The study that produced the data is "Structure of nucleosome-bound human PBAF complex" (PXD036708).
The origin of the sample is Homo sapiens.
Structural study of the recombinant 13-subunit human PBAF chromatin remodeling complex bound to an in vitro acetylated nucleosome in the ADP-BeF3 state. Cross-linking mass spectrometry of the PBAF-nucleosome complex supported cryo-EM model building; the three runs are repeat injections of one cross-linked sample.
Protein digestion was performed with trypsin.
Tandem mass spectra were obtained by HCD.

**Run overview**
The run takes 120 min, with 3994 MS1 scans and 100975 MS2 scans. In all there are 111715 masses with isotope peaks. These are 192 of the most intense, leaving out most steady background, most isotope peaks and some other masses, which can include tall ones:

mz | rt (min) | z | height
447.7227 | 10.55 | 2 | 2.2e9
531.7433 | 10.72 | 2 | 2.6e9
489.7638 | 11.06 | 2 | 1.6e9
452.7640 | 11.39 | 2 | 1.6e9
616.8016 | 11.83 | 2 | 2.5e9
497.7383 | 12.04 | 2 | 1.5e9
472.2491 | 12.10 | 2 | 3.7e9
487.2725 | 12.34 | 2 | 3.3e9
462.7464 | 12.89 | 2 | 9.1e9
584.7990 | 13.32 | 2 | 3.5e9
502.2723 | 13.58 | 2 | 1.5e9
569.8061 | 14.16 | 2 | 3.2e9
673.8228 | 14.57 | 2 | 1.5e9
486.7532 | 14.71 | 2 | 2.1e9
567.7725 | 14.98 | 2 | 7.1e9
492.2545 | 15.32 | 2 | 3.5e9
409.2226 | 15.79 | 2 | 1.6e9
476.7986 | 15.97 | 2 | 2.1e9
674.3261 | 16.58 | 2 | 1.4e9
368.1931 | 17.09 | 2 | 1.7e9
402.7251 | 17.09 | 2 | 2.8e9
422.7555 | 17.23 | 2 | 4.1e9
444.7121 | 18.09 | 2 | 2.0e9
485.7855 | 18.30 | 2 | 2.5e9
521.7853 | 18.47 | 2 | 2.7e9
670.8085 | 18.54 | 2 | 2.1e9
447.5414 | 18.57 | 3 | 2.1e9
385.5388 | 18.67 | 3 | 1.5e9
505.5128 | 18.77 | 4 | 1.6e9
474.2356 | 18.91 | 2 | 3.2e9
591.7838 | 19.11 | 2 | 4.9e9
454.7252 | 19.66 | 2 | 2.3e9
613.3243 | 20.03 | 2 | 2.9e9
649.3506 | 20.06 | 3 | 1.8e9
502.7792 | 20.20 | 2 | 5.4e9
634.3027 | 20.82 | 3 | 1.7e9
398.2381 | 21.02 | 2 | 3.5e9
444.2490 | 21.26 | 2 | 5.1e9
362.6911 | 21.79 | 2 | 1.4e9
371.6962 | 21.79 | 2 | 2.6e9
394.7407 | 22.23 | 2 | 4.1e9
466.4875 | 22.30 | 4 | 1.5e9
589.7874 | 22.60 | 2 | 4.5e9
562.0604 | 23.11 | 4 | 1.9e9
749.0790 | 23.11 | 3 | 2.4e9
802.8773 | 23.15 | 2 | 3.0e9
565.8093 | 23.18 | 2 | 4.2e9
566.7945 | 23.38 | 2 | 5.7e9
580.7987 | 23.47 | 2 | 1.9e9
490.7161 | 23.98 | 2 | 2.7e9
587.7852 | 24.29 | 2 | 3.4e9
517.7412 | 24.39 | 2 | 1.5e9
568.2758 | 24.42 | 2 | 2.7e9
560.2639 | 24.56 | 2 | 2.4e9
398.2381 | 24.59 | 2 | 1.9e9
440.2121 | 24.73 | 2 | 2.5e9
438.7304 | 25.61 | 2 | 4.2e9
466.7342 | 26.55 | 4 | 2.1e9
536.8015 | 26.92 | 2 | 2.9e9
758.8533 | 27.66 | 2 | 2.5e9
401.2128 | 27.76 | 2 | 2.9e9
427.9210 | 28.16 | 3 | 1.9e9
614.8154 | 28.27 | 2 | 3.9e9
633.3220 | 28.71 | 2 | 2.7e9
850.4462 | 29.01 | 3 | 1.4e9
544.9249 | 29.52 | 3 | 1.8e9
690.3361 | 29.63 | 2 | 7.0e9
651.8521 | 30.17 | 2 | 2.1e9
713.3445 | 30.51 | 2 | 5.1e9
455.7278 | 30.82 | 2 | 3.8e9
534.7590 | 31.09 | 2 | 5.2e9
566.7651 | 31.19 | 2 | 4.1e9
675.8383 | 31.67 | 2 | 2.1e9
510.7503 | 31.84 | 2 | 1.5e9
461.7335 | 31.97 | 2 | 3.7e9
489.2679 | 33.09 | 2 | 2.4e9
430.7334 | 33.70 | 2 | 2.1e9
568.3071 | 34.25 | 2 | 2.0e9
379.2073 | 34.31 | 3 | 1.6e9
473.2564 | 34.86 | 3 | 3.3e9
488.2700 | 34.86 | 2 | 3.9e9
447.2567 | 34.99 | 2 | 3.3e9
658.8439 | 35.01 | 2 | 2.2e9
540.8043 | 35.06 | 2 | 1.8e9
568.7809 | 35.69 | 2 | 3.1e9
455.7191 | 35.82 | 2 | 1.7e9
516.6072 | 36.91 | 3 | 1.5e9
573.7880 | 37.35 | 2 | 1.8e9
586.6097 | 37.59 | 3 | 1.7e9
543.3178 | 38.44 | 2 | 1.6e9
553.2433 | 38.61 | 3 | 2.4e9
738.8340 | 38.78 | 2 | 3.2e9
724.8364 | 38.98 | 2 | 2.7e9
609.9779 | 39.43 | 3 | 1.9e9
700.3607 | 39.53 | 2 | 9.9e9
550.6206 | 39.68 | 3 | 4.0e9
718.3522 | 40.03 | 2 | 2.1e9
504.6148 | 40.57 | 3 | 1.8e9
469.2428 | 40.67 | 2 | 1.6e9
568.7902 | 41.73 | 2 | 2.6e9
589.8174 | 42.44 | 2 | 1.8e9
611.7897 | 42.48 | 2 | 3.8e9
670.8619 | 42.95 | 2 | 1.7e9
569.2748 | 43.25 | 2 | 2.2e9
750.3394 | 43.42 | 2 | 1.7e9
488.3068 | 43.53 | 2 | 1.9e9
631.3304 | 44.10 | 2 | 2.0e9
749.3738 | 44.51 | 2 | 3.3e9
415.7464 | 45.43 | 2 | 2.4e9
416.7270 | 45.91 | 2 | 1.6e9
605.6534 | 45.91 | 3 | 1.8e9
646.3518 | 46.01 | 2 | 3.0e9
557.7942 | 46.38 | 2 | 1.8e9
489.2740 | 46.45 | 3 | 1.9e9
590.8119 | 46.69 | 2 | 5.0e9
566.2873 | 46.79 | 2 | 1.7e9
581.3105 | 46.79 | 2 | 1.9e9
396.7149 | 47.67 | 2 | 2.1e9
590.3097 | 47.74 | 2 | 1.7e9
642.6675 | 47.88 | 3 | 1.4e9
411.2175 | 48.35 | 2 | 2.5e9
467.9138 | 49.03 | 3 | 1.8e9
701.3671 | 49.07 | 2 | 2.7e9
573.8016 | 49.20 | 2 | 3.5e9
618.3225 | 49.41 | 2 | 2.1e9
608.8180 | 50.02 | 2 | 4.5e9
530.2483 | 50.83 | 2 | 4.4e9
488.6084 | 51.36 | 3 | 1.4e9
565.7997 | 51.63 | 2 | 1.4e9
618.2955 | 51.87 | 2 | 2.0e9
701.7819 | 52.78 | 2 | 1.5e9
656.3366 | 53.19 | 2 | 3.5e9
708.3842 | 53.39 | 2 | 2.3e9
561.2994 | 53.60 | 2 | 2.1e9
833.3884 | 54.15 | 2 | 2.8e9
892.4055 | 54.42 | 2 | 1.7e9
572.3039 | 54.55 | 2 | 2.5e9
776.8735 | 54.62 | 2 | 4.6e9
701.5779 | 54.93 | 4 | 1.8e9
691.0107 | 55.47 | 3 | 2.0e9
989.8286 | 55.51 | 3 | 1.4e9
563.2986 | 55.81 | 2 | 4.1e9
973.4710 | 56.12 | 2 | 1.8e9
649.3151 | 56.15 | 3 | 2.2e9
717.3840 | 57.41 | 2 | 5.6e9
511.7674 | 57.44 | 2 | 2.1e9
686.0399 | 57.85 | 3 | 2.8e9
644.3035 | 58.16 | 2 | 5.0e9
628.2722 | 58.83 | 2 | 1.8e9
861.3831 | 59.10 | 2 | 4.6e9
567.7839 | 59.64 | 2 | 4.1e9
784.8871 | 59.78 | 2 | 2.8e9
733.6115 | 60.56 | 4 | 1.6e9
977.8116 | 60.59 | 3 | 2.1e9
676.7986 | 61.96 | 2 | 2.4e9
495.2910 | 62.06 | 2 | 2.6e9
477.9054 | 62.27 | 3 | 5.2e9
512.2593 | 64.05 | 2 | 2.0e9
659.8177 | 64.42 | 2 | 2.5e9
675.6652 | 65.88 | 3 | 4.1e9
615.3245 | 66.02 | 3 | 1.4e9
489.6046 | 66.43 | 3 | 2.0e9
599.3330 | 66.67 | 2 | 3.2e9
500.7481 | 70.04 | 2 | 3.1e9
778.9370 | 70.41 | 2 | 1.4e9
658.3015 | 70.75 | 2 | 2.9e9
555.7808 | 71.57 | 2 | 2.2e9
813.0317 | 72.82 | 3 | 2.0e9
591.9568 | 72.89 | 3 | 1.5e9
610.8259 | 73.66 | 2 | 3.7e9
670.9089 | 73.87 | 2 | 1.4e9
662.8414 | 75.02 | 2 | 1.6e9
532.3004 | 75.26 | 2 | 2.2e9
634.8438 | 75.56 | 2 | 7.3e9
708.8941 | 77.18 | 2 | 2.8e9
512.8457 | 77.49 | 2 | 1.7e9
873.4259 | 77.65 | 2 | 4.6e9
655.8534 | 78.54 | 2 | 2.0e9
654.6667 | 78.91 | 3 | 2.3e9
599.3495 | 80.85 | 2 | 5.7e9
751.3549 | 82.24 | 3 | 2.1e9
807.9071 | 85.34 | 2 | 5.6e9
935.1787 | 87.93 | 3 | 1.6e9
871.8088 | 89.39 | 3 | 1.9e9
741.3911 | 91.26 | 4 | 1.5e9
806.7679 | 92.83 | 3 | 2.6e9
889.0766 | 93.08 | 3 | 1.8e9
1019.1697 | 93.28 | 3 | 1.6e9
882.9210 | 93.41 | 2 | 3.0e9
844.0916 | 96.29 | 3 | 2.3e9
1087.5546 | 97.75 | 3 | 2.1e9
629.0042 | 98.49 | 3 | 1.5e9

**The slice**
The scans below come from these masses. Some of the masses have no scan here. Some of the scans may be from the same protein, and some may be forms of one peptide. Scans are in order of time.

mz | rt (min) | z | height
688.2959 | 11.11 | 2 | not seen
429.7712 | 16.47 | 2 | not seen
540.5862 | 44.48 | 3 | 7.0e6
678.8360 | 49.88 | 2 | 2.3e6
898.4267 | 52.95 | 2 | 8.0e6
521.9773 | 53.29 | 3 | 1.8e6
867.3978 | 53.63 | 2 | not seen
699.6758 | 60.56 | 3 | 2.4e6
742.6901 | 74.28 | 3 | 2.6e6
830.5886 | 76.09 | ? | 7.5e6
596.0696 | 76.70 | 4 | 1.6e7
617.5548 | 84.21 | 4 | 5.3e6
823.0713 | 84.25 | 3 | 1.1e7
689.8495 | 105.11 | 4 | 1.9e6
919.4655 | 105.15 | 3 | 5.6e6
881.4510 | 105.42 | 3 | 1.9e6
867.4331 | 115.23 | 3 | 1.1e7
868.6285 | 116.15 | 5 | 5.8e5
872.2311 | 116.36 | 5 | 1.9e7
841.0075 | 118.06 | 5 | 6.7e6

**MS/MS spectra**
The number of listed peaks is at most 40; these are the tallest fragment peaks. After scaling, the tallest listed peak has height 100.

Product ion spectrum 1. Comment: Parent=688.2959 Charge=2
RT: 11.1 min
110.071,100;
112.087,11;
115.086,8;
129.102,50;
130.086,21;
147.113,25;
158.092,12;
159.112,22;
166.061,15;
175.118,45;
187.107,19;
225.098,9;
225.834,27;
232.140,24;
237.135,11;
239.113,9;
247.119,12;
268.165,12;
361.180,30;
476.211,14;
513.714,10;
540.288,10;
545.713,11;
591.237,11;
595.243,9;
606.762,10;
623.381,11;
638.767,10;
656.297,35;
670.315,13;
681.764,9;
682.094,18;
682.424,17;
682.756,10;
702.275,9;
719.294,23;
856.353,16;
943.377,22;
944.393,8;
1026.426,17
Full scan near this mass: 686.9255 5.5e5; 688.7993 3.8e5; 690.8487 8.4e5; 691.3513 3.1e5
Annotation: 110.071 Imm-H | 112.087 Imm-R-NH3 | 158.092 y1-NH3 | 159.112 a2 | 175.118 y1 | 187.107 b2 | 225.098 internal SH | 232.140 y2 | 268.165 b3-H2O | 361.180 y3 | 476.211 y4 | 513.714 y9-CH4SO(2+) | 545.713 y9(2+) | 591.237 y5 | 595.243 y10(2+) | 606.762 y11-CH4SO(2+) | 638.767 y11(2+) | 656.297 p-CH4SO(2+) | 702.275 y6-NH3 | 719.294 y6 | 856.353 y7 | 943.377 y8 | 1026.426 y9-CH4SO
Best match: VSVM(ox)SHQDDEGR (confidence 99%)
From: Protein polybromo-1 (PBRM1, Q86U86)

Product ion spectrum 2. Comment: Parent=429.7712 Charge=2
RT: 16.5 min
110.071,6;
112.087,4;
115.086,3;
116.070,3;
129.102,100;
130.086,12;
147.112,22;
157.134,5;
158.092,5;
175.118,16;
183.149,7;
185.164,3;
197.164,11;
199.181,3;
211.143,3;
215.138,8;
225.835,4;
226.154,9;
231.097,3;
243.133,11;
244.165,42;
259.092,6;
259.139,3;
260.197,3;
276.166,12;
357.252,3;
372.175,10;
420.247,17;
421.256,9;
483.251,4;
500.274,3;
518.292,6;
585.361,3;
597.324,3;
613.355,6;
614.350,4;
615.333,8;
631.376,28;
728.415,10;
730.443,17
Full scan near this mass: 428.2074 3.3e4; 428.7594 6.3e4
Annotation: 112.087 Imm-R-NH3 | 158.092 y1-NH3 | 175.118 y1 | 211.143 b2-NH3 | 259.139 y2-NH3 | 276.166 y2 | 421.256 p-NH3(2+) | 518.292 y4 | 614.350 y5-NH3 | 631.376 y5 | 730.443 y6
Best match: KVLLETR (confidence 99%)
From: Protein polybromo-1 (PBRM1, Q86U86)

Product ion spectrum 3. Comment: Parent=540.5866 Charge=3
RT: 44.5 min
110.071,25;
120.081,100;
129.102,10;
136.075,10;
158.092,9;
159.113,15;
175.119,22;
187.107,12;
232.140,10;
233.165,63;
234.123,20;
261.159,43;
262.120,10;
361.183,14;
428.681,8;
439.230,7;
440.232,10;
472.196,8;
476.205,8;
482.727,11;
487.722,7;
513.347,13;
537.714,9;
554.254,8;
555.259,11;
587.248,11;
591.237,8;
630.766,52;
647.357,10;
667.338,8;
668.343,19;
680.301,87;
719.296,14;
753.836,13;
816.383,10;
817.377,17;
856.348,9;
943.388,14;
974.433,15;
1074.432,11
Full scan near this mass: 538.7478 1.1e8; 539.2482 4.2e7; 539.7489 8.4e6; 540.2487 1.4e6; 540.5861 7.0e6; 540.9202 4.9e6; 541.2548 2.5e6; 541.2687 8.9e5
Against scan 1, this peptide measures about 244.16 Da heavier. The peaks in common include scan 1's y1, y2, y3, y4, y5, y6, y7 and y8.
Annotation: 110.071 Imm-H | 120.081 Imm-F | 158.092 y1-NH3 | 159.113 internal VS-CO | 175.119 y1 | 187.107 internal VS | 232.140 y2 | 233.165 a2 | 261.159 b2 | 361.183 y3 | 428.681 y7(2+) | 472.196 y8(2+) | 476.205 y4 | 537.714 y9(2+) | 587.248 y10(2+) | 591.237 y5 | 630.766 y11(2+) | 680.301 y12(2+) | 719.296 y6 | 753.836 y13(2+) | 856.348 y7 | 943.388 y8 | 1074.432 y9
Best match: LFVSVMSHQDDEGR (confidence 99%)
From: Protein polybromo-1 (PBRM1, Q86U86)

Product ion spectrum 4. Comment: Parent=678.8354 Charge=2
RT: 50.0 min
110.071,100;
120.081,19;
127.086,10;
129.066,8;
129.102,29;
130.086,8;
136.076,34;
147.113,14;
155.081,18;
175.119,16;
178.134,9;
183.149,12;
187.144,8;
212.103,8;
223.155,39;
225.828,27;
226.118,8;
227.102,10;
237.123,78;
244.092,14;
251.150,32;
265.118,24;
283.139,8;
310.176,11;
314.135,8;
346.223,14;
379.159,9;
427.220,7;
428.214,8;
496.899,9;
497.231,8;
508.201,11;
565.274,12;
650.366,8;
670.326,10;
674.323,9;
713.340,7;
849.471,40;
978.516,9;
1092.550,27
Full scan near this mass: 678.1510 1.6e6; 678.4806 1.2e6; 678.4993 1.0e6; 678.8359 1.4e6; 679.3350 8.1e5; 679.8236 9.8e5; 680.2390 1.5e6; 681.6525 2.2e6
Annotation: 129.102 y1-H2O | 130.086 y1-NH3 | 136.076 Imm-Y | 147.113 y1 | 237.123 a2 | 265.118 b2 | 310.176 y2 | 314.135 internal PES | 379.159 b3 | 427.220 internal PESL | 508.201 b4 | 670.326 p-NH3(2+) | 849.471 y7 | 978.516 y8 | 1092.550 y9
Best match: TYNEPESLIYK (confidence 99%)
From: Protein polybromo-1 (PBRM1, Q86U86)

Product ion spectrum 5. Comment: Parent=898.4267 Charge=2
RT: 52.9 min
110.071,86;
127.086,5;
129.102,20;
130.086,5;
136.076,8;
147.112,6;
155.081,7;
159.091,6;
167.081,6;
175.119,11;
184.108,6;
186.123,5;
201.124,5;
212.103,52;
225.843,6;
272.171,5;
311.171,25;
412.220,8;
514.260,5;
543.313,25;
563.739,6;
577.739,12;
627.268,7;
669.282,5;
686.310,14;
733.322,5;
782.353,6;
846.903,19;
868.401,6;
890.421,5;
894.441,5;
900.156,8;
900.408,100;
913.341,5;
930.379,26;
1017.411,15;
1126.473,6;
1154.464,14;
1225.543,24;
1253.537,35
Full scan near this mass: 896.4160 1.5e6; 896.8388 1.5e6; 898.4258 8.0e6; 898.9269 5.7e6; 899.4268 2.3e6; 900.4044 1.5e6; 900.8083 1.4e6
Annotation: 110.071 Imm-H | 184.108 internal PN-CO | 201.124 internal VT | 212.103 internal PN | 311.171 internal VPN | 412.220 internal PNVT | 514.260 b4 | 543.313 y5 | 577.739 b10(2+) | 627.268 b11(2+) | 669.282 b6-NH3 | 686.310 b6 | 782.353 b14(2+) | 930.379 b8 | 1017.411 b9 | 1126.473 a10 | 1154.464 b10 | 1225.543 a11 | 1253.537 b11
Best match: RDLEGDEDSHVPNVTL (confidence 90%)
From: Protein polybromo-1 (PBRM1, Q86U86)

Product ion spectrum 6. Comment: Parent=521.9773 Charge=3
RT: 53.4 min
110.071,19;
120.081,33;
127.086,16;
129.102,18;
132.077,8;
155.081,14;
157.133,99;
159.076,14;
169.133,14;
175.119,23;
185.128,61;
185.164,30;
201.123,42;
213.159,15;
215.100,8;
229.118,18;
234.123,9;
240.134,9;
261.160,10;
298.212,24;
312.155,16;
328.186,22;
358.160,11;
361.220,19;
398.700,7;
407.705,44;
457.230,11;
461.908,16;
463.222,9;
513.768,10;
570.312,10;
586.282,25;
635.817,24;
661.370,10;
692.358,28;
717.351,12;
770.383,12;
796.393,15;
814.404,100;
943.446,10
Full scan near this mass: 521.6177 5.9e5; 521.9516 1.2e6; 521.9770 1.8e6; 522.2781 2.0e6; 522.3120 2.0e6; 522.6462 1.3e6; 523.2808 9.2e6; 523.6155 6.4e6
Annotation: none
Best match: no confident match

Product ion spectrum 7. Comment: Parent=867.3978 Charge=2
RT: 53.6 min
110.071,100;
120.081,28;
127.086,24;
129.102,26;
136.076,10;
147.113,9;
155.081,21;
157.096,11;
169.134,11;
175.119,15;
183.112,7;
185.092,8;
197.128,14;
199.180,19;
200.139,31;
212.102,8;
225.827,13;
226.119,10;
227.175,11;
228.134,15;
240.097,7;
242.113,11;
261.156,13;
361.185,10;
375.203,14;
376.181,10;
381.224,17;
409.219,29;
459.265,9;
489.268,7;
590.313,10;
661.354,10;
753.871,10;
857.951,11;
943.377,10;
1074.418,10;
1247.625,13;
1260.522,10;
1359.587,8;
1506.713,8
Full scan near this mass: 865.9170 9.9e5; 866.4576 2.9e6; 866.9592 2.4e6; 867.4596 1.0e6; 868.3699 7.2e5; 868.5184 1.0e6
Against scan 3, the neutral mass is about 114.04 Da heavier. The peaks in common include scan 3's y1, y3, y8 and y9. Moved by the same mass: scan 3's b2 to 375.203 (b3 here).
Annotation: 110.071 Imm-H | 120.081 Imm-F | 175.119 y1 | 200.139 a2 | 228.134 b2 | 361.185 y3 | 375.203 b3 | 943.377 y8 | 1074.418 y9 | 1260.522 y11 | 1359.587 y12
Best match: NLFVSVMSHQDDEGR (confidence 99%)
From: Protein polybromo-1 (PBRM1, Q86U86)

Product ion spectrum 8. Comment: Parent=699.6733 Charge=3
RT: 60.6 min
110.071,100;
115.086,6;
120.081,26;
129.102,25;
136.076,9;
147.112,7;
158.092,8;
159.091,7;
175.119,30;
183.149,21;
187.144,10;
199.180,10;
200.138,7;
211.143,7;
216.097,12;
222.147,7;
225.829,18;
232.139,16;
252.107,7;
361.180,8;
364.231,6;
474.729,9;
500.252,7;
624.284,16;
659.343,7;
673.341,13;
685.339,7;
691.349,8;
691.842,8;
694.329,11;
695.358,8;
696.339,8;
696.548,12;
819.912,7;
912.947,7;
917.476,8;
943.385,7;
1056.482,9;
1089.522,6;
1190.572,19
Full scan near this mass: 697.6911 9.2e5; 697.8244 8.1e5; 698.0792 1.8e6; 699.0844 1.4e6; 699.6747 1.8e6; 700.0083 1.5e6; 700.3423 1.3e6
Compared with scan 7, the neutral mass is about 363.22 Da heavier. Shared peaks include scan 7's y1, y3 and y8.
Annotation: 110.071 Imm-H | 120.081 Imm-F | 158.092 y1-NH3 | 175.119 y1 | 199.180 a2 | 232.139 y2 | 252.107 internal HN | 361.180 y3 | 364.231 b3 | 624.284 y16(3+) | 943.385 y8
Best match: LIHNLFVSVMSHQDDEGR (confidence 65%)
From: Protein polybromo-1 (PBRM1, Q86U86), if the peptide is right

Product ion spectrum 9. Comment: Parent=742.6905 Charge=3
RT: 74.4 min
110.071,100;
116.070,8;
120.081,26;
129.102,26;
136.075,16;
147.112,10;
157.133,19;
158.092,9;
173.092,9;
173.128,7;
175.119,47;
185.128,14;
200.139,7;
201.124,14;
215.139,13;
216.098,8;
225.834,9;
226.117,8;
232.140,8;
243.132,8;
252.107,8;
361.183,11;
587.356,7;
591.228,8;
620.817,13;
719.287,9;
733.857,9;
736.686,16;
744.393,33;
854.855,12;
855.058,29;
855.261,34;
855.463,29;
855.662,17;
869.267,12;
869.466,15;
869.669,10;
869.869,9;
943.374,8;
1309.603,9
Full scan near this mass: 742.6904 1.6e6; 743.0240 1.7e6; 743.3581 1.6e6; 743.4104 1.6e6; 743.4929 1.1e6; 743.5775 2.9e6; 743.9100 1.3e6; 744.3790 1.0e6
Relative to scan 7, this peptide measures about 492.27 Da heavier. The peaks in common include scan 7's y1, y3 and y8.
Annotation: 110.071 Imm-H | 120.081 Imm-F | 158.092 y1-NH3 | 175.119 y1 | 215.139 a2 | 232.140 y2 | 243.132 b2 | 361.183 y3 | 591.228 y5 | 719.287 y6 | 736.686 p-H2O(3+) | 943.374 y8
Best match: ELIHNLFVSVMSHQDDEGR (confidence 80%)
From: Protein polybromo-1 (PBRM1, Q86U86), if the peptide is right

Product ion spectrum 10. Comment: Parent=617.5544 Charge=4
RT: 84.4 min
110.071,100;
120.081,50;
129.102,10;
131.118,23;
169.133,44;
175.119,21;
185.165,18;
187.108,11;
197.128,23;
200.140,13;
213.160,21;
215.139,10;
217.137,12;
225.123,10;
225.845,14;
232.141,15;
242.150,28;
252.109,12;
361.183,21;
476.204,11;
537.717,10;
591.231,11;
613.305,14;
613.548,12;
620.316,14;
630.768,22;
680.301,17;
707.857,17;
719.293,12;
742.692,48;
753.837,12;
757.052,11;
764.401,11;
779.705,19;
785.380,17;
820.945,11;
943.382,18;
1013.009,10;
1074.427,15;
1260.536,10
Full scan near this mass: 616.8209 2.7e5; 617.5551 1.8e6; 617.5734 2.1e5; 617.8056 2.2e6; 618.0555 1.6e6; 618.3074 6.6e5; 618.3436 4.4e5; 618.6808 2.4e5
Relative to scan 7, this peptide measures about 733.41 Da heavier. Shared peaks include that scan's y1, y3, y8, y9 and y11.
Annotation: 110.071 Imm-H | 120.081 Imm-F | 175.119 y1 | 187.108 internal VS | 225.123 b2-NH3 | 232.141 y2 | 242.150 b2 | 252.109 internal HN | 361.183 y3 | 537.717 y9(2+) | 591.231 y5 | 613.305 p-NH3(4+) | 630.768 y11(2+) | 680.301 y12(2+) | 719.293 y6 | 742.692 y19(3+) | 753.837 y13(2+) | 785.380 y20(3+) | 943.382 y8 | 1074.427 y9 | 1260.536 y11
Best match: IQELIHNLFVSVMSHQDDEGR (confidence 99%)
From: Protein polybromo-1 (PBRM1, Q86U86)

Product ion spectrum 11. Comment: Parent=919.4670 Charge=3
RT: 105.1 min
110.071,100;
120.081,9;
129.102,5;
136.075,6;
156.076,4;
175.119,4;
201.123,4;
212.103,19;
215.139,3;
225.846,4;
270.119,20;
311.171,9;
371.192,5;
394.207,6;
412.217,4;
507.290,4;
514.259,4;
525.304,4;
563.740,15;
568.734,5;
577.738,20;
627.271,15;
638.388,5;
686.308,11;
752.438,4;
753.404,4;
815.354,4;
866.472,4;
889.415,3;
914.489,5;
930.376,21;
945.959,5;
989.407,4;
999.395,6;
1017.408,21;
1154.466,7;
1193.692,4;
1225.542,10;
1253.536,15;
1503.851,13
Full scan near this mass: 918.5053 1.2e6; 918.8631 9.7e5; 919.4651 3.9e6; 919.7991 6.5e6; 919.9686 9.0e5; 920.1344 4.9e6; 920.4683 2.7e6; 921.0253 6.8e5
Compared with scan 5, this peptide measures about 960.54 Da heavier. Recurring here: scan 5's b4, b6, b8, b9, b10, b10(2+), b11 and b11(2+). Shifted by that mass: scan 5's y5 to 1503.851 (y13 here).
Annotation: 110.071 Imm-H | 201.123 internal VT | 212.103 internal PN | 215.139 internal TL | 270.119 y2 | 311.171 internal VPN | 371.192 internal IQE | 412.217 internal PNVT | 514.259 b4 | 525.304 internal PNVTL | 568.734 b10-H2O(2+) | 577.738 b10(2+) | 627.271 b11(2+) | 638.388 internal PNVTLL | 686.308 b6 | 815.354 b7 | 866.472 y7 | 889.415 b16(2+) | 930.376 b8 | 945.959 b17(2+) | 999.395 b9-H2O | 1017.408 b9 | 1154.466 b10 | 1193.692 y10 | 1225.542 a11 | 1253.536 b11 | 1503.851 y13
Best match: RDLEGDEDSHVPNVTLLIQELIHN (confidence 99%)
From: Protein polybromo-1 (PBRM1, Q86U86)

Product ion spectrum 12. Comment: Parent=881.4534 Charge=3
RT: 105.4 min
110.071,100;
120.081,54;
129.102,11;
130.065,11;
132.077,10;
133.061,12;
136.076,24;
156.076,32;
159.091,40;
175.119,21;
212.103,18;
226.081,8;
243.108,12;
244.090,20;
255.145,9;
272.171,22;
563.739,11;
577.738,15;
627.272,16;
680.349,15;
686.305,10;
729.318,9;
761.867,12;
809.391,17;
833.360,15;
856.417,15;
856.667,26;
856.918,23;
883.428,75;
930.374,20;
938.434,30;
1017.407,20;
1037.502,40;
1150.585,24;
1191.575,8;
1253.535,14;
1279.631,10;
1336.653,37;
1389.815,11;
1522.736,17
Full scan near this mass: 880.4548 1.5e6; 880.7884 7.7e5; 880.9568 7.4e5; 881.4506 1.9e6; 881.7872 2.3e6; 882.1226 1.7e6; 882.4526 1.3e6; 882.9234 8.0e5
Compared with scan 11, the neutral mass is about 114.04 Da lighter. Recurring here: scan 11's b6, b8, b9, b10(2+), b11 and b11(2+). Shifted by that mass: that scan's y2 to 156.076 (y1 here), y13 to 1389.815 (y12 here).
Annotation: 110.071 Imm-H | 156.076 y1 | 577.738 b10(2+) | 627.272 b11(2+) | 686.305 b6 | 930.374 b8 | 1017.407 b9 | 1253.535 b11 | 1389.815 y12
Best match: RDLEGDEDSHVPNVTLLIQELIH (confidence 85%)
From: Protein polybromo-1 (PBRM1, Q86U86)

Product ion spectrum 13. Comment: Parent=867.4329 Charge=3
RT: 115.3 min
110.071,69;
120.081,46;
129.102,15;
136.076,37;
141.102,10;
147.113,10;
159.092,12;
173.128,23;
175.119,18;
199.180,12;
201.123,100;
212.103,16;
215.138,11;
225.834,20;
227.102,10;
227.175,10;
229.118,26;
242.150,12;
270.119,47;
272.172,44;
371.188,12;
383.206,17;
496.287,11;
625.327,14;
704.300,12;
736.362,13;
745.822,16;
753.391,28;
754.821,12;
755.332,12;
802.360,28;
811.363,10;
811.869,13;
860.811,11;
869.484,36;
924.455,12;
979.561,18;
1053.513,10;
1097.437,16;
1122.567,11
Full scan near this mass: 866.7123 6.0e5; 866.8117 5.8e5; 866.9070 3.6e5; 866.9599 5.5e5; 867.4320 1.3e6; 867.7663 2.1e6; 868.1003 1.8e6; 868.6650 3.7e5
Compared with scan 11, the neutral mass is about 156.10 Da lighter. Recurring here: that scan's y2. Moved by the same mass, divided by the ion's charge: scan 11's b11 to 1097.437 (b10 here), b16(2+) to 811.363 (b15(2+) here).
Annotation: 110.071 Imm-H | 199.180 internal LL-CO | 201.123 a2 | 212.103 internal PN | 215.138 internal TL | 227.175 internal LL | 229.118 b2 | 242.150 internal IQ | 270.119 y2 | 383.206 y3 | 496.287 y4 | 625.327 y5 | 704.300 b13(2+) | 736.362 y6-NH3 | 745.822 b14-H2O(2+) | 753.391 y6 | 754.821 b14(2+) | 802.360 b15-H2O(2+) | 811.363 b15(2+) | 811.869 b15(2+) M+1 | 924.455 b17(2+) | 979.561 y8 | 1097.437 b10
Best match: DLEGDEDSHVPNVTLLIQELIHN (confidence 90%)
From: Protein polybromo-1 (PBRM1, Q86U86)

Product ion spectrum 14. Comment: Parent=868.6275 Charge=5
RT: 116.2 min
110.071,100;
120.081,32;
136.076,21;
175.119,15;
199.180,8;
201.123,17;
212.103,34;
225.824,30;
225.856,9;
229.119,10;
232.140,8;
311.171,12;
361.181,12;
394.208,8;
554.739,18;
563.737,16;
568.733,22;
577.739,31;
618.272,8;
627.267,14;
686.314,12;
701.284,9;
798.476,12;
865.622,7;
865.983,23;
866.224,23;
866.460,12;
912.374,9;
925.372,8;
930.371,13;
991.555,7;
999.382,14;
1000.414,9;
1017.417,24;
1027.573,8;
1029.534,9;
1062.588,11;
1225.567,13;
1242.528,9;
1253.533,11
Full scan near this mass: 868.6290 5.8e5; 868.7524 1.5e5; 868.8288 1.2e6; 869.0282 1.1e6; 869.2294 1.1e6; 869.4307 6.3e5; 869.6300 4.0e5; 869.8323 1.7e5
Annotation: 110.071 Imm-H | 120.081 Imm-F | 175.119 y1 | 201.123 internal VT | 212.103 internal PN | 229.119 internal DL | 232.140 y2 | 311.171 internal VPN | 361.181 y3 | 568.733 b10-H2O(2+) | 577.739 b10(2+) | 618.272 b11-H2O(2+) | 627.267 b11(2+) | 686.314 b6 | 701.284 y6 | 912.374 b8-H2O | 925.372 y8 | 930.371 b8 | 999.382 b9-H2O | 1017.417 b9 | 1029.534 y27(3+) | 1242.528 y11 | 1253.533 b11
Best match: RDLEGDEDSHVPNVTLLIQELIHNLFVSVMSHQDD(-h2o)EGR (confidence 20%); RDLEGDEDSHVPNVTLLIQELIHNLFVSVMSHQD(-h2o)DEGR (confidence 15%)
From: Protein polybromo-1 (PBRM1, Q86U86), if the peptide is right

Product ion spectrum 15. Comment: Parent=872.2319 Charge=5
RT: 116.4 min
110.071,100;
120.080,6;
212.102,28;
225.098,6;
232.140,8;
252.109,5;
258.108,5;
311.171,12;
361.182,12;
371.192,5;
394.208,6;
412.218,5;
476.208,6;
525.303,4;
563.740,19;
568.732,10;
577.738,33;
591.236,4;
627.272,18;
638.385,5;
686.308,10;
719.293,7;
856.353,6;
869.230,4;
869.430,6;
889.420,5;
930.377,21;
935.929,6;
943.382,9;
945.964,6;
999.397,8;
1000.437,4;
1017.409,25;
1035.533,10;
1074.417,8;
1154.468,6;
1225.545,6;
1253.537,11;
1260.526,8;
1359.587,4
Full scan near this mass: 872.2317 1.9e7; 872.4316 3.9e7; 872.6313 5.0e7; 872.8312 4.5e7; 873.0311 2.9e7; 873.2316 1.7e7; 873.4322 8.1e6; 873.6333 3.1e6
Compared with scan 11, the neutral mass is about 1600.74 Da heavier. Shared peaks include scan 11's b8, b9, b10, b10(2+), b11, b11(2+), b16(2+) and b17(2+).
Annotation: 110.071 Imm-H | 120.080 Imm-F | 212.102 internal PN | 225.098 internal SH | 232.140 y2 | 252.109 internal HN | 258.108 internal QE | 311.171 internal VPN | 361.182 y3 | 371.192 internal IQE | 412.218 internal PNVT | 476.208 y4 | 525.303 internal PNVTL | 568.732 b10-H2O(2+) | 577.738 b10(2+) | 591.236 y5 | 627.272 b11(2+) | 638.385 internal PNVTLL | 686.308 b6 | 719.293 y6 | 856.353 y7 | 889.420 b16(2+) | 930.377 b8 | 935.929 y16(2+) | 943.382 y8 | 945.964 b17(2+) | 999.397 b9-H2O | 1017.409 b9 | 1035.533 y27(3+) | 1074.417 y9 | 1154.468 b10 | 1225.545 a11 | 1253.537 b11 | 1260.526 y11 | 1359.587 y12
Best match: RDLEGDEDSHVPNVTLLIQELIHNLFVSVMSHQDDEGR (confidence 90%)
From: Protein polybromo-1 (PBRM1, Q86U86)

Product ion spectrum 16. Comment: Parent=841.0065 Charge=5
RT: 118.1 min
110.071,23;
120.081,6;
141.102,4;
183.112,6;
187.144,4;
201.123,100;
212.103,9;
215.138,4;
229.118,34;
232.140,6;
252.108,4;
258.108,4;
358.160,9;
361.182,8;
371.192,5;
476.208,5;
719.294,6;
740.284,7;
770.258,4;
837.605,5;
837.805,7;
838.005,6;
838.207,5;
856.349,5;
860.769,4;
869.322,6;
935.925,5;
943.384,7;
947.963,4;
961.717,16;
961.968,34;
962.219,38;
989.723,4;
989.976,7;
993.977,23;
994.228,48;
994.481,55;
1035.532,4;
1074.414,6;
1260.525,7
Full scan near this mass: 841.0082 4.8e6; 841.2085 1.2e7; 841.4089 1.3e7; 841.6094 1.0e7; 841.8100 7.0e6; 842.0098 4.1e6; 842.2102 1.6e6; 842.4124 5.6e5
Against scan 15, the neutral mass is about 156.13 Da lighter. Shared peaks include that scan's y4, y6, y7, y8, y9, y11, y16(2+) and y27(3+).
Annotation: 110.071 Imm-H | 120.081 Imm-F | 187.144 internal TL-CO | 201.123 a2 | 212.103 internal PN | 215.138 internal TL | 229.118 b2 | 232.140 y2 | 252.108 internal HN | 258.108 internal QE | 358.160 b3 | 361.182 y3 | 371.192 internal IQE | 476.208 y4 | 719.294 y6 | 837.605 p-NH3(5+) | 837.805 p-NH3(5+) M+1 | 838.005 p-NH3(5+) M+2 | 838.207 p-NH3(5+) M+3 | 856.349 y7 | 860.769 y22(3+) | 935.925 y16(2+) | 943.384 y8 | 1035.532 y27(3+) | 1074.414 y9 | 1260.525 y11
Best match: DLEGDEDSHVPNVTLLIQELIHNLFVSVMSHQDDEGR (confidence 90%)
From: Protein polybromo-1 (PBRM1, Q86U86)

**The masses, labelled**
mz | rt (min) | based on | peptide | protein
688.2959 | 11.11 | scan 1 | VSVM(ox)SHQDDEGR | PBRM1
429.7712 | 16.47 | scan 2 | KVLLETR | PBRM1
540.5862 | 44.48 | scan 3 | LFVSVMSHQDDEGR | PBRM1
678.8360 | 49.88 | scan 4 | TYNEPESLIYK | PBRM1
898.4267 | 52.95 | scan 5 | RDLEGDEDSHVPNVTL | PBRM1
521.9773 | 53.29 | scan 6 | unknown | -
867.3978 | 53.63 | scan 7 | NLFVSVMSHQDDEGR | PBRM1
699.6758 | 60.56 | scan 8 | LIHNLFVSVMSHQDDEGR (uncertain) | PBRM1, if the peptide is right
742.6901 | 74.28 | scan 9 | ELIHNLFVSVMSHQDDEGR (uncertain) | PBRM1, if the peptide is right
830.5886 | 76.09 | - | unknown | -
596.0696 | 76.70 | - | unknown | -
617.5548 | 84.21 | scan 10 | IQELIHNLFVSVMSHQDDEGR | PBRM1
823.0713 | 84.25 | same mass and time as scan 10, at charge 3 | IQELIHNLFVSVMSHQDDEGR | PBRM1
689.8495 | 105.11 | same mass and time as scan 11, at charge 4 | RDLEGDEDSHVPNVTLLIQELIHN | PBRM1
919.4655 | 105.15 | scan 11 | RDLEGDEDSHVPNVTLLIQELIHN | PBRM1
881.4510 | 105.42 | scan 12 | RDLEGDEDSHVPNVTLLIQELIH | PBRM1
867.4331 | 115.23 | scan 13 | DLEGDEDSHVPNVTLLIQELIHN | PBRM1
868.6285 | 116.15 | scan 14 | RDLEGDEDSHVPNVTLLIQELIHNLFVSVMSHQDD(-h2o)EGR (only a guess) | PBRM1, if the peptide is right
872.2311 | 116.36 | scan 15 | RDLEGDEDSHVPNVTLLIQELIHNLFVSVMSHQDDEGR | PBRM1
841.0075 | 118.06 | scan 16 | DLEGDEDSHVPNVTLLIQELIHNLFVSVMSHQDDEGR | PBRM1

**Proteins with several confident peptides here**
- Scans 1, 2, 3, 4, 5, 7, 10, 11, 12, 13, 15 and 16: 12 peptides of Protein polybromo-1 (PBRM1, Q86U86). These scans cover residues 737-747 and 754-798 of its 1689 residues. Scans 8, 9 and 14 may belong here too.